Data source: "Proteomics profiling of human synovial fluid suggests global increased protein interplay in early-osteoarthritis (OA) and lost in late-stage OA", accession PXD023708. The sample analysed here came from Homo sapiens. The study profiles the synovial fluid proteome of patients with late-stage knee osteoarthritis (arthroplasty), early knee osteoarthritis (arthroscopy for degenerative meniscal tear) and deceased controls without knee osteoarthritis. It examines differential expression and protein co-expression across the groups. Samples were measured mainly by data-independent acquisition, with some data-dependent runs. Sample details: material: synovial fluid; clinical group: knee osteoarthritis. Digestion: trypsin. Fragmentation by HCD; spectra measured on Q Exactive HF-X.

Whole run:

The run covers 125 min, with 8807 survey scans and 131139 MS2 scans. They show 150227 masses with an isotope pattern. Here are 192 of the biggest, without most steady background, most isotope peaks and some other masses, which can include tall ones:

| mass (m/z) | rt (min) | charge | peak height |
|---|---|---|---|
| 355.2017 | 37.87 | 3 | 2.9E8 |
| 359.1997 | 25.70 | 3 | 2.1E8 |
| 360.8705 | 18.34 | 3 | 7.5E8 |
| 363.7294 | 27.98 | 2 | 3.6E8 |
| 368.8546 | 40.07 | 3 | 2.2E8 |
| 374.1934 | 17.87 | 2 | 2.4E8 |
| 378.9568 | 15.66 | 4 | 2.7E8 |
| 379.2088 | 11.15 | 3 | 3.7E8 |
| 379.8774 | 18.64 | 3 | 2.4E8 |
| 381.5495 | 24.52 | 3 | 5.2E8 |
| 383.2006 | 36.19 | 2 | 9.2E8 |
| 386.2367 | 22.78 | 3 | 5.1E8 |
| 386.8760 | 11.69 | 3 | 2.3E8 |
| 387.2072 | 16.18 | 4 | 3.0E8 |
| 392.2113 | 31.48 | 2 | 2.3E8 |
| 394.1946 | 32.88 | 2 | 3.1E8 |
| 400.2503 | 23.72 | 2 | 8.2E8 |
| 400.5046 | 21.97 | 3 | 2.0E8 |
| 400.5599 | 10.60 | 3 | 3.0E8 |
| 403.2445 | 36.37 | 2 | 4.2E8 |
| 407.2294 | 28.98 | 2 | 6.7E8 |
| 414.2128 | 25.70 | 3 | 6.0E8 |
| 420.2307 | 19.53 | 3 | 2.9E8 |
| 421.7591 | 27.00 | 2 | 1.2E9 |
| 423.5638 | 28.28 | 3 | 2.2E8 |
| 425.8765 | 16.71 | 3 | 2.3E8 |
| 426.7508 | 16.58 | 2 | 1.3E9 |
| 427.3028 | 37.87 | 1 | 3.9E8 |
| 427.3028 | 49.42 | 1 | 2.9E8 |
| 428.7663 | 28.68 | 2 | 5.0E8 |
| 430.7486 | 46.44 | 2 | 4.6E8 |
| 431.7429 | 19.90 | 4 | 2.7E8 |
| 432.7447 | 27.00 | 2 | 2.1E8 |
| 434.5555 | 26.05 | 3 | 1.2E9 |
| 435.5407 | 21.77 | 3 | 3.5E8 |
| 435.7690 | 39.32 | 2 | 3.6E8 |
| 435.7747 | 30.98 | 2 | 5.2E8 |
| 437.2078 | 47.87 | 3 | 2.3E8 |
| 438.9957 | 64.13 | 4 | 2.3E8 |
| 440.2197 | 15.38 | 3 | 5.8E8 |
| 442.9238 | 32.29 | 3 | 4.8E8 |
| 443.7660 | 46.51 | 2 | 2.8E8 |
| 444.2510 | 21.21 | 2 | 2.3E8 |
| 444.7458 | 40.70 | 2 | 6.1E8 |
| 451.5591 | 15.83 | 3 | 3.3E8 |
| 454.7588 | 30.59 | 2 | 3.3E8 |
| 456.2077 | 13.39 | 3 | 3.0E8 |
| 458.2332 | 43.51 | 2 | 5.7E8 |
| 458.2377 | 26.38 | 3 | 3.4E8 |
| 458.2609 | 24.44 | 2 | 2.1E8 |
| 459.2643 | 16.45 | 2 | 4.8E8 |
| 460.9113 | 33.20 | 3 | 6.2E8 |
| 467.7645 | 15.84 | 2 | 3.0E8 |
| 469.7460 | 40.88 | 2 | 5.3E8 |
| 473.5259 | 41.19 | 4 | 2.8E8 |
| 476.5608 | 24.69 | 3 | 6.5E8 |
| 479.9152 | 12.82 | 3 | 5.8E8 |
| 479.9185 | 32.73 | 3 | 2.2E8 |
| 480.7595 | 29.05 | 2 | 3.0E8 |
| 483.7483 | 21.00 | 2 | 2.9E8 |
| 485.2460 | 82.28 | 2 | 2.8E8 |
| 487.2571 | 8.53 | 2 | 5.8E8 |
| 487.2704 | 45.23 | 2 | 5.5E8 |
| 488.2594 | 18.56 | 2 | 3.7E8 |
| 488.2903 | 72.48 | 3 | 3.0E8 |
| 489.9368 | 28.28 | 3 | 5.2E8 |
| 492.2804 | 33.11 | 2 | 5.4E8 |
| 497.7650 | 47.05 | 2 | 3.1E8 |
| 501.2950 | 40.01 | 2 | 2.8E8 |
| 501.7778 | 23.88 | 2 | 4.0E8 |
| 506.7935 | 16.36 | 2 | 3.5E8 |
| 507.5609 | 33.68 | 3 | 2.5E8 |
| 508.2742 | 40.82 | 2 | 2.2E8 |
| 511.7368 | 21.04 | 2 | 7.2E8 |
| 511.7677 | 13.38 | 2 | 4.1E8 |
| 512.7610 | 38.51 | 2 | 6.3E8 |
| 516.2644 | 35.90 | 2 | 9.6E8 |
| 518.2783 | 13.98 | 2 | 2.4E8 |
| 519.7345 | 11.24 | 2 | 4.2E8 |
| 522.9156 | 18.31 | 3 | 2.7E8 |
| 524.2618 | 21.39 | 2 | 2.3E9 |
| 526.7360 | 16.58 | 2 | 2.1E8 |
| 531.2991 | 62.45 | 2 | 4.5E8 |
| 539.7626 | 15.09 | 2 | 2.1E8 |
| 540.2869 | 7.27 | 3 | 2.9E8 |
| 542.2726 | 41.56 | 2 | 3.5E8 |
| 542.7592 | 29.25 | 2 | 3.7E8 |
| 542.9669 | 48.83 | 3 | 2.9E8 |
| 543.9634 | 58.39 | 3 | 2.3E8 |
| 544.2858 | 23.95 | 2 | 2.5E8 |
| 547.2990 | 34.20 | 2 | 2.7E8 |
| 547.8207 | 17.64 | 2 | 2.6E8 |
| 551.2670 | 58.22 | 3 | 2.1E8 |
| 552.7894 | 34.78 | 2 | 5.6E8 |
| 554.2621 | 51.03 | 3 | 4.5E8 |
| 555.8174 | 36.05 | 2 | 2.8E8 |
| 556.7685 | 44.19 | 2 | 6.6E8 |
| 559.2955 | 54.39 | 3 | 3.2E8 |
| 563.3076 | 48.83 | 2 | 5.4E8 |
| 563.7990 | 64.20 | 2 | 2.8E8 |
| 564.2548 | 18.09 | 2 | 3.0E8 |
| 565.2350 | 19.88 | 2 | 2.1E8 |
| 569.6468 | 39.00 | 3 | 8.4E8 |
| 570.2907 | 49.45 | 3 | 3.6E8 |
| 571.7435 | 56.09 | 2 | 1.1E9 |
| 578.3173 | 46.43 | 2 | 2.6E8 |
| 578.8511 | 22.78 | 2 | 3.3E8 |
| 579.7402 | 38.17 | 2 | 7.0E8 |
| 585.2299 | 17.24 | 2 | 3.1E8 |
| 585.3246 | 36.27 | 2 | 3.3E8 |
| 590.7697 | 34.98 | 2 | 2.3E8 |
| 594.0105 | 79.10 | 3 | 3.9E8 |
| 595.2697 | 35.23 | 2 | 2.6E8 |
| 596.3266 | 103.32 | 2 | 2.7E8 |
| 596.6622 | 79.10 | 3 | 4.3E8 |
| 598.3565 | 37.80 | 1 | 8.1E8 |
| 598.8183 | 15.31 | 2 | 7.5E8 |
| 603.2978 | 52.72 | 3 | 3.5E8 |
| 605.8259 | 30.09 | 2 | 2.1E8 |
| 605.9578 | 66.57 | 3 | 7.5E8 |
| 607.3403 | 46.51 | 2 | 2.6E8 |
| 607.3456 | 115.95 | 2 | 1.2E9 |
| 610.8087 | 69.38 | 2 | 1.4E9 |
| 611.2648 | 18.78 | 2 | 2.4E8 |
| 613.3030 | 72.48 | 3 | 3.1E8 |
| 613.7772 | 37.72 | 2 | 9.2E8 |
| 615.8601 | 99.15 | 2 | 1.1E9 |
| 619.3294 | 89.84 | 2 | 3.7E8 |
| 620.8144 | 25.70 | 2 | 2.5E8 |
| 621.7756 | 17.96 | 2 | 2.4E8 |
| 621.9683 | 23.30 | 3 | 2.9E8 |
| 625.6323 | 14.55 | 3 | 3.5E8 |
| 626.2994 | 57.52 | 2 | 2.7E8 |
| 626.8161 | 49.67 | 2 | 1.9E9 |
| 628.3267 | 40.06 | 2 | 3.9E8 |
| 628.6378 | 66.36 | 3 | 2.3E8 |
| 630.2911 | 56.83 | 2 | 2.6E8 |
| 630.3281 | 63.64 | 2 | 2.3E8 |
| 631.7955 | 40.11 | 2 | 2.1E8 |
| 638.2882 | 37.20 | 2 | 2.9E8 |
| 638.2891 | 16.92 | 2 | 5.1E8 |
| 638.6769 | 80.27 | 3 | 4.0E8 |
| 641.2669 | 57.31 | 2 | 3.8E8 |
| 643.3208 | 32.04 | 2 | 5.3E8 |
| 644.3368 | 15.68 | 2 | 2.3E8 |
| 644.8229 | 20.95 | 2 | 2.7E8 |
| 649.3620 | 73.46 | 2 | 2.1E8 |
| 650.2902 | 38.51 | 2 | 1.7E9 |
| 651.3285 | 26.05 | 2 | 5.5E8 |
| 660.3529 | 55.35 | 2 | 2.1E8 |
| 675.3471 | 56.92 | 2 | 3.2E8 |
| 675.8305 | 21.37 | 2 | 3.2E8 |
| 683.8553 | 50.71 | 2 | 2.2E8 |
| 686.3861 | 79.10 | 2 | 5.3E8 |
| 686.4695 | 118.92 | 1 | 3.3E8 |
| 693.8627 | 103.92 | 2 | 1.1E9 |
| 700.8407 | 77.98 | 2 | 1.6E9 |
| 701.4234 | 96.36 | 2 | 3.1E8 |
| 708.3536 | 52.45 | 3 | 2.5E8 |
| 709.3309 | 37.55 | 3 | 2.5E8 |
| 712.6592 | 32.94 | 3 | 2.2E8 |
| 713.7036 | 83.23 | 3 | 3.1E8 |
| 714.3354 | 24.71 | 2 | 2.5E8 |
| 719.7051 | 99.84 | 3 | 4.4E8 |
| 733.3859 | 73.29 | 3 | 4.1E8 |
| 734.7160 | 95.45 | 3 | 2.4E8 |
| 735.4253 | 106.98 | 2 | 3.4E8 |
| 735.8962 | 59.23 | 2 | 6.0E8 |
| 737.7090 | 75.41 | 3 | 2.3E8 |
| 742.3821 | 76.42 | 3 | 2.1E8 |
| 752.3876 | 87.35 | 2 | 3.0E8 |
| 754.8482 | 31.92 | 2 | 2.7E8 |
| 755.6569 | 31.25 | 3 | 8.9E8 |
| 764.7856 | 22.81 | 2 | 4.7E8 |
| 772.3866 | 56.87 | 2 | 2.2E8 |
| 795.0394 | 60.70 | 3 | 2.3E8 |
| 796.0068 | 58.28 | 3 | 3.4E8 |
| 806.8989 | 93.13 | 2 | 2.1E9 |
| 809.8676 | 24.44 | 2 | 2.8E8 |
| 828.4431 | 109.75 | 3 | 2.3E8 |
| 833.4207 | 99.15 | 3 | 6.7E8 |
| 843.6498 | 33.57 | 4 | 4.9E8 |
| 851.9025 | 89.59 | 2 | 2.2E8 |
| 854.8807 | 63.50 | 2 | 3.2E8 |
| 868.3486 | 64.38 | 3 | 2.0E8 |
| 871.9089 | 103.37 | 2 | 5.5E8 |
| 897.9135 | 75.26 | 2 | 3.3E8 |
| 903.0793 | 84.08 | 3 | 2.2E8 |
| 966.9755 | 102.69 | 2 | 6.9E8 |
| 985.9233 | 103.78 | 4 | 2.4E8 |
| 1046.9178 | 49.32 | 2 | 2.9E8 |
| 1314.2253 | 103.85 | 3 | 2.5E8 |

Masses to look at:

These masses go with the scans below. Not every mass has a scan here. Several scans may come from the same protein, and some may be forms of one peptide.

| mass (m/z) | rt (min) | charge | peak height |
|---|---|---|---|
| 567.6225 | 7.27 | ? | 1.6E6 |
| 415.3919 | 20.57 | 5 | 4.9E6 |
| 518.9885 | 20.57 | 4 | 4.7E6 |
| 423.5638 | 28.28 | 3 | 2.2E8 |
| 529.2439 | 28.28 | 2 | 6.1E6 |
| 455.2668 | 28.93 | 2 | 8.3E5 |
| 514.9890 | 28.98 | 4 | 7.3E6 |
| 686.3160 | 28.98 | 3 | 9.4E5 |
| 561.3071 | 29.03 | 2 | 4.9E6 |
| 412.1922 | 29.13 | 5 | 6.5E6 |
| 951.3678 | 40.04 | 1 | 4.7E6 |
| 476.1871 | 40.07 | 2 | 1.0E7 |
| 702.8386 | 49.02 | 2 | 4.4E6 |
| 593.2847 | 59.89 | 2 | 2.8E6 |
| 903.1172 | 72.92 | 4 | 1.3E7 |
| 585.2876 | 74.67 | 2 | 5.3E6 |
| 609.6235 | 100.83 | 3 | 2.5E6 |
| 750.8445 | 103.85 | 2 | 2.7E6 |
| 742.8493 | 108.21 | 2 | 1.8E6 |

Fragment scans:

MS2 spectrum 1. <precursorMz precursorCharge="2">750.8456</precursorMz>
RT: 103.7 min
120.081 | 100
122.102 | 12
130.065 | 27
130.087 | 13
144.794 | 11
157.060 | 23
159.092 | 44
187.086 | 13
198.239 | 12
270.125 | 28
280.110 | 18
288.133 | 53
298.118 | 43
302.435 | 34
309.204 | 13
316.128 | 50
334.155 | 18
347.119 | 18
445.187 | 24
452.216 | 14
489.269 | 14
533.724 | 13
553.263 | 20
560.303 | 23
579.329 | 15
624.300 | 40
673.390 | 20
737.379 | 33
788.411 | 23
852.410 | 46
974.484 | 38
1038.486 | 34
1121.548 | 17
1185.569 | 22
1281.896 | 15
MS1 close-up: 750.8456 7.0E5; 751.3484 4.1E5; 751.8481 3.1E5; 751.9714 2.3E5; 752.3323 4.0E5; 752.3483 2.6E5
Explained peaks: 452.22 = y4, 553.26 = y5, 624.30 = y6, 737.38 = y7, 852.41 = y8, 1038.49 = y9, 316.13 = b2, 130.09 = y1-NH3, 560.30 = y6-CH4SO, 673.39 = y7-CH4SO, 788.41 = y8-CH4SO, 974.48 = y9-CH4SO, 298.12 = b2-H2O, 445.19 = b3-H2O, 288.13 = a2, 334.16 = internal WF, 120.08 = immonium F, 159.09 = immonium W
First choice: EWFWDLATGTM[+15.9949]K
Probability: 0.99

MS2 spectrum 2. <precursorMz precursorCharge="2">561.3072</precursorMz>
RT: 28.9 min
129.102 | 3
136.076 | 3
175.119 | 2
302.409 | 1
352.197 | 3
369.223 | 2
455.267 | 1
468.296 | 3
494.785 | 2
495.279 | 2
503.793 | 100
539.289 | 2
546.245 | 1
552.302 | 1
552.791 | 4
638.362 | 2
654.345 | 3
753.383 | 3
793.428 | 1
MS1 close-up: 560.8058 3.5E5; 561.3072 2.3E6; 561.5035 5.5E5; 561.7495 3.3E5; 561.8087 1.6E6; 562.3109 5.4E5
Explained peaks: 175.12 = y1, 369.22 = y3, 468.30 = y4, 455.27 = y8++, 503.79 = y9++, 753.38 = b7, 352.20 = y3-NH3, 793.43 = y7-NH3, 494.79 = y9-H2O++, 495.28 = y9-NH3++, 552.30 = precursor-H2O++, 552.79 = precursor-NH3++, 539.29 = internal PVRGE, 638.36 = internal PVRGEV
First choice: DPVRGEVPPR
Probability: 0.99

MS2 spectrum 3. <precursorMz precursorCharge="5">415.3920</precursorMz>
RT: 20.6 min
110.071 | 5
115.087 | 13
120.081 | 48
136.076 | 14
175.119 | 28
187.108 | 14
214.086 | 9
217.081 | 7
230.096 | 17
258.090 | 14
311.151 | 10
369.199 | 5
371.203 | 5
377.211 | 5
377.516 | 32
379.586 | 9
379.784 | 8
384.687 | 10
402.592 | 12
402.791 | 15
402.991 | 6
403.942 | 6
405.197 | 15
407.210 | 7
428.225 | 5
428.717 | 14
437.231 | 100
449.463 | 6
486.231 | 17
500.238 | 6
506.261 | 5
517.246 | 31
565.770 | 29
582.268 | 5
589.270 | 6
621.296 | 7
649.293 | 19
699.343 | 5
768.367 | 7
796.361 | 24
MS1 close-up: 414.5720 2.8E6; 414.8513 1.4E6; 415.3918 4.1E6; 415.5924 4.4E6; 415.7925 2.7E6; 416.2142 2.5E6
Explained peaks: 175.12 = y1, 369.20 = y3, 506.26 = y4, 437.23 = y8++, 517.25 = y9++, 565.77 = y10++, 377.52 = y10+++, 371.20 = b3, 486.23 = b4, 649.29 = b5, 796.36 = b6, 428.72 = y8-NH3++, 187.11 = a2, 621.30 = a5, 768.37 = a6, 402.59 = precursor-CH4SO^5, 230.10 = internal PC[+57.0215]-CO, 258.09 = internal PC[+57.0215], 582.27 = internal RDYF, 110.07 = immonium H, 120.08 = immonium F, 136.08 = immonium Y, 402.79 = precursor-CH4SO^5 13C, 402.99 = precursor-CH4SO^5 13C2
First choice: DVRDYFM[+15.9949]PC[+57.0215]PGRGHGHR
Probability: 0.99

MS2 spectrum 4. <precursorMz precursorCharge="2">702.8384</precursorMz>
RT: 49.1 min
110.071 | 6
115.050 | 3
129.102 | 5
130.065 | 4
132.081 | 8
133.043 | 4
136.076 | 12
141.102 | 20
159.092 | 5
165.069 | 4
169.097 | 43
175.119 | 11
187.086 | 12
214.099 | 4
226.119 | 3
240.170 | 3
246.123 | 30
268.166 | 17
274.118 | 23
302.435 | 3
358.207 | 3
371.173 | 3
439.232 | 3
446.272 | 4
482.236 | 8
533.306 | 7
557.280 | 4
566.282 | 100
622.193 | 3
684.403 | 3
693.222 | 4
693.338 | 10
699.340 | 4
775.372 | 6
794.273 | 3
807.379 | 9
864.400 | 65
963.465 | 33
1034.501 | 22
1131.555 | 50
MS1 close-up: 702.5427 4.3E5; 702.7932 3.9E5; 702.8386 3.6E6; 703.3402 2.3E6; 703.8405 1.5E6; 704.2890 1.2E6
Explained peaks: 175.12 = y1, 446.27 = y4, 533.31 = y5, 693.34 = y6, 807.38 = y7, 864.40 = y8, 963.47 = y9, 482.24 = y9++, 1034.50 = y10, 1131.56 = y11, 566.28 = y11++, 274.12 = b2, 371.17 = b3, 557.28 = y11-H2O++, 246.12 = a2, 141.10 = internal PA-CO, 169.10 = internal PA, 268.17 = internal PAV, 439.23 = internal PAVGN, 133.04 = immonium C(cam), 159.09 = immonium W
First choice: SWPAVGNC[+57.0215]SSALR
Probability: 0.99

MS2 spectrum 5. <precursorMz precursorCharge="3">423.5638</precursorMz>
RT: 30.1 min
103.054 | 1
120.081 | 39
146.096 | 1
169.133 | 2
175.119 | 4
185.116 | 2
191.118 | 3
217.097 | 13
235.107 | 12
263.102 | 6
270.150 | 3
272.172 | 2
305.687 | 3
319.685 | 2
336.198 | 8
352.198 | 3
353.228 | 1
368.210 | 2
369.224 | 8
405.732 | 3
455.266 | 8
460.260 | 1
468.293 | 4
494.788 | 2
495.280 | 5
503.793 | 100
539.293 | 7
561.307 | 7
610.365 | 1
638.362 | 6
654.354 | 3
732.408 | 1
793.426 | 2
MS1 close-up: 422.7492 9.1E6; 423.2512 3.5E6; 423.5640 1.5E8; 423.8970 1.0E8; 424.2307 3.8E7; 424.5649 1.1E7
Against scan 2, this peptide measures about 147.07 Da heavier. Recurring here: scan 2's y1, y3, y4, y8++ and y9++.
Explained peaks: 175.12 = y1, 272.17 = y2, 369.22 = y3, 185.12 = y3++, 468.29 = y4, 654.35 = y6, 405.73 = y7++, 455.27 = y8++, 503.79 = y9++, 336.20 = y9+++, 561.31 = y10++, 263.10 = b2, 352.20 = y3-NH3, 793.43 = y7-NH3, 494.79 = y9-H2O++, 495.28 = y9-NH3++, 235.11 = a2, 353.23 = internal PVR, 539.29 = internal PVRGE, 638.36 = internal PVRGEV, 120.08 = immonium F
First choice: FDPVRGEVPPR
Probability: 0.99

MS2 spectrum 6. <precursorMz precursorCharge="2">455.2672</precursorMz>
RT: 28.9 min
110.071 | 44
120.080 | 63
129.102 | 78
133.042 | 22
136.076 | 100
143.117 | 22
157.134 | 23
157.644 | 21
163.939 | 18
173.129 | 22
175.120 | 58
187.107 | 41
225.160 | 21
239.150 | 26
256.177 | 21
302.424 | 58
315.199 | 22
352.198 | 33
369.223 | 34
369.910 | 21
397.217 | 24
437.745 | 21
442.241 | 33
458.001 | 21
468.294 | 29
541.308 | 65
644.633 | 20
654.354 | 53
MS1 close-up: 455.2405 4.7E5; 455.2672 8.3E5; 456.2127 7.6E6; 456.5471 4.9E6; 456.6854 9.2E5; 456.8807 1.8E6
Relative to scan 2, this peptide measures about 212.08 Da lighter. Recurring here: that scan's y1, y3 and y4. Shifted by that mass: scan 2's b7 to 541.31 (b5 here).
Explained peaks: 175.12 = y1, 369.22 = y3, 468.29 = y4, 654.35 = y6, 256.18 = b2, 442.24 = b4, 541.31 = b5, 352.20 = y3-NH3, 397.22 = y7-NH3++, 239.15 = b2-NH3
First choice: VRGEVPPR
Probability: 0.95

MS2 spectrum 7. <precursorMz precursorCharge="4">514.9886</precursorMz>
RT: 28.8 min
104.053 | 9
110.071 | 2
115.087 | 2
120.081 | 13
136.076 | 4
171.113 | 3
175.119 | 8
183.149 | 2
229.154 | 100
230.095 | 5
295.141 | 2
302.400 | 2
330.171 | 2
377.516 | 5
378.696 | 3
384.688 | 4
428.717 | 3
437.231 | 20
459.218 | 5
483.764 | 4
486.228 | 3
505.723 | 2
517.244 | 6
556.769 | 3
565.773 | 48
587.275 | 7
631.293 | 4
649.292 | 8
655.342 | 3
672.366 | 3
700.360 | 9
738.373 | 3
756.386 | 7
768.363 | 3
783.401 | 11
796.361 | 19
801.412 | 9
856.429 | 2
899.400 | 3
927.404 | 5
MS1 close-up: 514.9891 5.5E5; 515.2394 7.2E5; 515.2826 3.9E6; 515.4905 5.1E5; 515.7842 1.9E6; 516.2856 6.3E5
Against scan 3, this peptide measures about 16.00 Da lighter. Shared peaks include that scan's b4, b5, b6, y1, y8++, y9++, y10++ and y10+++.
Explained peaks: 175.12 = y1, 437.23 = y8++, 517.24 = y9++, 565.77 = y10++, 377.52 = y10+++, 631.29 = y11++, 486.23 = b4, 649.29 = b5, 796.36 = b6, 927.40 = b7, 856.43 = y8-NH3, 428.72 = y8-NH3++, 768.36 = a6, 104.05 = immonium M, 110.07 = immonium H, 120.08 = immonium F, 136.08 = immonium Y
First choice: DVRDYFMPC[+57.0215]PGRGHGHR
Probability: 0.90

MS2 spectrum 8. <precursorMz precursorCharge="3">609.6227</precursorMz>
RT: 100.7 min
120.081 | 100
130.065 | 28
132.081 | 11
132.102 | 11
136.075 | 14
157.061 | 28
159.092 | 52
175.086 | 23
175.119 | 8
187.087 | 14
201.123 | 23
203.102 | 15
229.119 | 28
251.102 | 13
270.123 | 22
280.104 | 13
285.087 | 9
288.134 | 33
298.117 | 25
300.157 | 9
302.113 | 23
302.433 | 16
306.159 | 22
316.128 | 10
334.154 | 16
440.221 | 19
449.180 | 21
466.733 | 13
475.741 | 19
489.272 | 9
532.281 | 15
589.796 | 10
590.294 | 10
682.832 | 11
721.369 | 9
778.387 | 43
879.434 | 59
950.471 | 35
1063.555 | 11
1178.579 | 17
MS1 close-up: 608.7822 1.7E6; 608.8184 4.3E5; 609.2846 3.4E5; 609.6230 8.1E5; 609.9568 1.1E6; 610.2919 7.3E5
Relative to scan 1, the neutral mass is about 326.17 Da heavier. The peaks in common include that scan's b2. Moved by the same mass: scan 1's y4 to 778.39 (y6 here), y5 to 879.43 (y7 here), y6 to 950.47 (y8 here), y7 to 1063.56 (y9 here), y8 to 1178.58 (y10 here).
Explained peaks: 175.12 = y1, 489.27 = y3, 721.37 = y5, 778.39 = y6, 879.43 = y7, 440.22 = y7++, 950.47 = y8, 475.74 = y8++, 1063.56 = y9, 532.28 = y9++, 1178.58 = y10, 589.80 = y10++, 682.83 = y11++, 316.13 = b2, 466.73 = y8-H2O++, 298.12 = b2-H2O, 288.13 = a2, 201.12 = internal DL-CO, 229.12 = internal DL, 300.16 = internal DLA, 302.11 = internal WD, 306.16 = internal WF-CO, 334.15 = internal WF, 449.18 = internal FWD, 120.08 = immonium F, 159.09 = immonium W, 590.29 = y10++ 13C
First choice: EWFWDLATGTMK[+57.0215]ER
Probability: 0.65
Also possible: EWFWDLATGTMKE[+57.0215]R [0.05]
The fragments leave the site open.

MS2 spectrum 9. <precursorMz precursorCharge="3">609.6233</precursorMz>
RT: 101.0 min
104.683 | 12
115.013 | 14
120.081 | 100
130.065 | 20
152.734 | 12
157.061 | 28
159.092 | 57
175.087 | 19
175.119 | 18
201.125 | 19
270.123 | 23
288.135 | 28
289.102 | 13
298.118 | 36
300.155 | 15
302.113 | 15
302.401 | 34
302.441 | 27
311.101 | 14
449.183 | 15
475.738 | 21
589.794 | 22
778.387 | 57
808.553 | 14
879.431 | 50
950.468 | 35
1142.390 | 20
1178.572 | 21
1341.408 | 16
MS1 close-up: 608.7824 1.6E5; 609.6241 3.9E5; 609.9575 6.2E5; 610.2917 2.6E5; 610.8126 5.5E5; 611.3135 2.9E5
Explained peaks: 175.12 = y1, 778.39 = y6, 879.43 = y7, 950.47 = y8, 475.74 = y8++, 1178.57 = y10, 589.79 = y10++, 298.12 = b2-H2O, 288.14 = a2, 300.16 = internal DLA, 302.11 = internal WD, 449.18 = internal FWD, 120.08 = immonium F, 159.09 = immonium W
First choice: EWFWDLATGTMK[+57.0215]ER
Probability: 0.30
Also possible: EWFWDLATGTM[+57.0215]KER [0.05]
The fragments leave the site open.

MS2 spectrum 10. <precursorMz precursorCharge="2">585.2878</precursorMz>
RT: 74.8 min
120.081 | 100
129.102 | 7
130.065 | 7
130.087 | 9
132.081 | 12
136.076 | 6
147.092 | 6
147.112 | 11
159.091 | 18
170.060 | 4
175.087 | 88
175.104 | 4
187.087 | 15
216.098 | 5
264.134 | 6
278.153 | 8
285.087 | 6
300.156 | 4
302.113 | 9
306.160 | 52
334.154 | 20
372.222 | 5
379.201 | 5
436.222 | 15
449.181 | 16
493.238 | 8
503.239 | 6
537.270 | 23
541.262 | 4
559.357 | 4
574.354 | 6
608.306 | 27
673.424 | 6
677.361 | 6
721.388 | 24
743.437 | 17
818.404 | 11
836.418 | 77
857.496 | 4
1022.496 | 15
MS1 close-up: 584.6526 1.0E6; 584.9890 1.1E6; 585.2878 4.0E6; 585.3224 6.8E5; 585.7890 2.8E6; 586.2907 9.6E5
Explained peaks: 147.11 = y1, 278.15 = y2, 379.20 = y3, 436.22 = y4, 537.27 = y5, 608.31 = y6, 721.39 = y7, 836.42 = y8, 1022.50 = y9, 334.15 = b2, 449.18 = b3, 129.10 = y1-H2O, 130.09 = y1-NH3, 818.40 = y8-H2O, 503.24 = y9-NH3++, 306.16 = a2, 300.16 = internal DLA, 302.11 = internal WD, 120.08 = immonium F, 159.09 = immonium W
First choice: FWDLATGTMK
Probability: 0.99

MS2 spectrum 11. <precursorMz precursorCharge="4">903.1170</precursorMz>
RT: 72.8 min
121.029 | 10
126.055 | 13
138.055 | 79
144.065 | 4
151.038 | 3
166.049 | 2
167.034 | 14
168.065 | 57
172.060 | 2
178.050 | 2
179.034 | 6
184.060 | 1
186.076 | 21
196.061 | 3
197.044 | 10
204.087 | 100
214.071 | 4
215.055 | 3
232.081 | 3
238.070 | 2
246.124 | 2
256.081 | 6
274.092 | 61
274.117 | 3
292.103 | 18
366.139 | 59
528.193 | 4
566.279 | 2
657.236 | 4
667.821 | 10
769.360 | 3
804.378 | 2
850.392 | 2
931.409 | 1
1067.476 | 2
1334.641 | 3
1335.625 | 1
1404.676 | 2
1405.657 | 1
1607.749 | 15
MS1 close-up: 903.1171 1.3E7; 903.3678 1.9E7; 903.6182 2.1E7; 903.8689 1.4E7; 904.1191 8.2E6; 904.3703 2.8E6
Explained peaks: none made
First choice: no confident match

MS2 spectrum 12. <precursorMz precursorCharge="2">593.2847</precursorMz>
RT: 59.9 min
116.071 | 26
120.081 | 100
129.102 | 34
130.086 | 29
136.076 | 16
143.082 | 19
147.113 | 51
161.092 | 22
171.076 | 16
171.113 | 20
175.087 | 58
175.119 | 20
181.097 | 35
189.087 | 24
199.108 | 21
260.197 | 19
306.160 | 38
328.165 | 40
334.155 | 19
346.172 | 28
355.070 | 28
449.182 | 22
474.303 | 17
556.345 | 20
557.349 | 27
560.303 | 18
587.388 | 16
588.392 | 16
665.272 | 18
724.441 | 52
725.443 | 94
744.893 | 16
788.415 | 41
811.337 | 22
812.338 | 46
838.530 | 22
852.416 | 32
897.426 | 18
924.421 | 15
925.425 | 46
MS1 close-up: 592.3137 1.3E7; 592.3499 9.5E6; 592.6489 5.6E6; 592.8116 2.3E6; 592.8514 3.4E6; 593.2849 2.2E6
Explained peaks: 147.11 = y1, 852.42 = y8, 334.16 = b2, 449.18 = b3, 129.10 = y1-H2O, 130.09 = y1-NH3, 560.30 = y6-CH4SO, 788.42 = y8-CH4SO, 306.16 = a2, 120.08 = immonium F
First choice: FWDLATGTM[+15.9949]K
Probability: 0.40

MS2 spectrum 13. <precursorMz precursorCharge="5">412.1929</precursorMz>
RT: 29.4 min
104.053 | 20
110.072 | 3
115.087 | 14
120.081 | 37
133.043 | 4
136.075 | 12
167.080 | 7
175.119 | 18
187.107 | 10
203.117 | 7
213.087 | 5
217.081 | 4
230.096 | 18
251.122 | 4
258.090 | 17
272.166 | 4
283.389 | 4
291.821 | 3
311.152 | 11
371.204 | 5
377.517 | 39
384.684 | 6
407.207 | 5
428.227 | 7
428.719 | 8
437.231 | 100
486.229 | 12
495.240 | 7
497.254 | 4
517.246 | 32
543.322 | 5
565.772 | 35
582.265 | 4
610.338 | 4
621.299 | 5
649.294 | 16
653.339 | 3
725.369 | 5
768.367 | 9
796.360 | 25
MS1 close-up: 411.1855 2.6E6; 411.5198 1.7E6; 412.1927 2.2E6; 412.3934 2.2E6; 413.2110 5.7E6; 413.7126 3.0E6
Same neutral mass as scan 7, at another charge. The peaks in common include scan 7's b4, b5, b6, y1, y8++, y9++, y10++ and y10+++.
Explained peaks: 175.12 = y1, 437.23 = y8++, 291.82 = y8+++, 517.25 = y9++, 565.77 = y10++, 377.52 = y10+++, 371.20 = b3, 486.23 = b4, 649.29 = b5, 796.36 = b6, 428.72 = y8-NH3++, 187.11 = a2, 621.30 = a5, 768.37 = a6, 230.10 = internal PC[+57.0215]-CO, 258.09 = internal PC[+57.0215], 582.27 = internal RDYF, 104.05 = immonium M, 110.07 = immonium H, 120.08 = immonium F, 133.04 = immonium C(cam), 136.08 = immonium Y
First choice: DVRDYFMPC[+57.0215]PGRGHGHR
Probability: 0.99

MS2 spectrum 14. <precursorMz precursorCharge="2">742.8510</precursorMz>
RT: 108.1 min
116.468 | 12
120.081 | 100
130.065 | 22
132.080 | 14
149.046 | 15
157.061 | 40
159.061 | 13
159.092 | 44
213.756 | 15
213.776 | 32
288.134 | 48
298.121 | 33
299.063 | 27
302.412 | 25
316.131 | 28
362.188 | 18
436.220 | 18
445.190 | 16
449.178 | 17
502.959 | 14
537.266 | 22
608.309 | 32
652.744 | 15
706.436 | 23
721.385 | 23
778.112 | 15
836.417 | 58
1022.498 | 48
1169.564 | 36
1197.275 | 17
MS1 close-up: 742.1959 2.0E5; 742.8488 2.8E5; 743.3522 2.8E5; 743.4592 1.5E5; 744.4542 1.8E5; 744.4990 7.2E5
Compared with scan 1, the neutral mass is about 15.99 Da lighter. Shared peaks include that scan's b2. Moved by the same mass: scan 1's y4 to 436.22, y5 to 537.27, y6 to 608.31, y7 to 721.39, y8 to 836.42.
Explained peaks: 436.22 = y4, 537.27 = y5, 608.31 = y6, 721.39 = y7, 836.42 = y8, 1022.50 = y9, 1169.56 = y10, 316.13 = b2, 298.12 = b2-H2O, 445.19 = b3-H2O, 288.13 = a2, 449.18 = internal FWD, 120.08 = immonium F, 159.09 = immonium W
First choice: EWFWDLATGTMK
Probability: 0.99

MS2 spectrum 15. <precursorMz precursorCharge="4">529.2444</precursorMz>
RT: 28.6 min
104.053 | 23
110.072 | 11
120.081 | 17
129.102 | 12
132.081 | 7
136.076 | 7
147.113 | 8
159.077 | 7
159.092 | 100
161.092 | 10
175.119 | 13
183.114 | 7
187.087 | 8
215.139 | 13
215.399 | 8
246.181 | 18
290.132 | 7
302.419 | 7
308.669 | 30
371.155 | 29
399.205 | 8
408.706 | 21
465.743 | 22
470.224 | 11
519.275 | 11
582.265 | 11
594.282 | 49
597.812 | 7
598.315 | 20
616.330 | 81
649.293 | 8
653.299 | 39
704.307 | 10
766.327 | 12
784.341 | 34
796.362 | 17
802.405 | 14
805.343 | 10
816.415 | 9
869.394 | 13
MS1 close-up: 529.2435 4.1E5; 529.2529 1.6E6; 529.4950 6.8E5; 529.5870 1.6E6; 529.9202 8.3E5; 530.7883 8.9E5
Explained peaks: 175.12 = y1, 465.74 = y8++, 594.28 = y10++, 649.29 = b5, 796.36 = b6, 408.71 = y7-NH3++, 582.27 = internal RDYF, 104.05 = immonium M, 110.07 = immonium H, 120.08 = immonium F, 136.08 = immonium Y
First choice: DVRDYFMPC[+57.0215]PGRGH[+57.0215]GHR
Probability: 0.20
Also possible: DVRDYFMPC[+57.0215]PGRGHGH[+57.0215]R [0.20]
The fragments leave the site open.

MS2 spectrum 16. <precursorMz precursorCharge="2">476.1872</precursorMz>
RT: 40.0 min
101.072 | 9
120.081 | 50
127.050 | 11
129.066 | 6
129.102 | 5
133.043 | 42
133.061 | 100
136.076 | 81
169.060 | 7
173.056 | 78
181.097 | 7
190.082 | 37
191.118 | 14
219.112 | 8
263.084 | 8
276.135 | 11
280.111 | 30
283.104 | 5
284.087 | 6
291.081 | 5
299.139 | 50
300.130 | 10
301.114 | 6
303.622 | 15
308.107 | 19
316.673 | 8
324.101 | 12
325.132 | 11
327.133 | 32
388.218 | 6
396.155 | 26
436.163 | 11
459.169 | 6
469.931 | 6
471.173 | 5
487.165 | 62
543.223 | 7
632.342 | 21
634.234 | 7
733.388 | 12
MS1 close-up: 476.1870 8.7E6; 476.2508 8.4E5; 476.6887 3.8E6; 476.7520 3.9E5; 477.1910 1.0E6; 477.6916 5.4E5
Explained peaks: 133.06 = y1, 190.08 = y2, 327.13 = b2, 487.17 = b3, 634.23 = b4, 173.06 = y2-NH3, 300.13 = y3-H2O, 301.11 = y3-NH3, 299.14 = a2, 459.17 = a3, 276.14 = internal FQ, 280.11 = internal C[+57.0215]F-CO, 308.11 = internal C[+57.0215]F, 324.10 = internal YC[+57.0215], 436.16 = internal C[+57.0215]FQ, 471.17 = internal YC[+57.0215]F, 101.07 = immonium Q, 120.08 = immonium F, 133.04 = immonium C(cam), 136.08 = immonium Y
First choice: YYC[+57.0215]FQGN
Probability: 0.95

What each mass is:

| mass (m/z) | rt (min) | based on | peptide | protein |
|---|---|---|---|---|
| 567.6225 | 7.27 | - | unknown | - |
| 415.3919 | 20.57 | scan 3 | DVRDYFM[+15.9949]PC[+57.0215]PGRGHGHR | HPX |
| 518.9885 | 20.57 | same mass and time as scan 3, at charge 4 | DVRDYFM[+15.9949]PC[+57.0215]PGRGHGHR | HPX |
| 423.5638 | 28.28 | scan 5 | FDPVRGEVPPR | HPX |
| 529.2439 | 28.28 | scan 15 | DVRDYFMPC[+57.0215]PGRGH[+57.0215]GHR (only a guess) | HPX, if the peptide is right |
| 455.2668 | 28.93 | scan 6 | VRGEVPPR | HPX |
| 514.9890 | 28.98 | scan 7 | DVRDYFMPC[+57.0215]PGRGHGHR | HPX |
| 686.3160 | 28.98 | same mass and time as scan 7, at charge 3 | DVRDYFMPC[+57.0215]PGRGHGHR | HPX |
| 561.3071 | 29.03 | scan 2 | DPVRGEVPPR | HPX |
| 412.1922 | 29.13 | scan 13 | DVRDYFMPC[+57.0215]PGRGHGHR | HPX |
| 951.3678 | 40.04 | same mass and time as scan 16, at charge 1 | YYC[+57.0215]FQGN | HPX |
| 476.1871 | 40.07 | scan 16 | YYC[+57.0215]FQGN | HPX |
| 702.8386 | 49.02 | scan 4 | SWPAVGNC[+57.0215]SSALR | HPX |
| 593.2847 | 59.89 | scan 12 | FWDLATGTM[+15.9949]K (only a guess) | HPX, if the peptide is right |
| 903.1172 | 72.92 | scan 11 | unknown | - |
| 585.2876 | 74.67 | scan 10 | FWDLATGTMK | HPX |
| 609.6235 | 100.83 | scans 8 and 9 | EWFWDLATGTMK[+57.0215]ER (uncertain) | HPX, if the peptide is right |
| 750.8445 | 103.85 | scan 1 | EWFWDLATGTM[+15.9949]K | HPX |
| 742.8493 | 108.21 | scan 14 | EWFWDLATGTMK | HPX |

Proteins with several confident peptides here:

- Scans 1, 2, 3, 4, 5, 6, 7, 10, 13, 14 and 16: 8 peptides of Hemopexin (HPX, P02790). These scans cover residues 167-178, 181-193, 198-204, 209-219 and 223-239 of its 462 residues. Scans 8, 9, 12 and 15 may belong here too.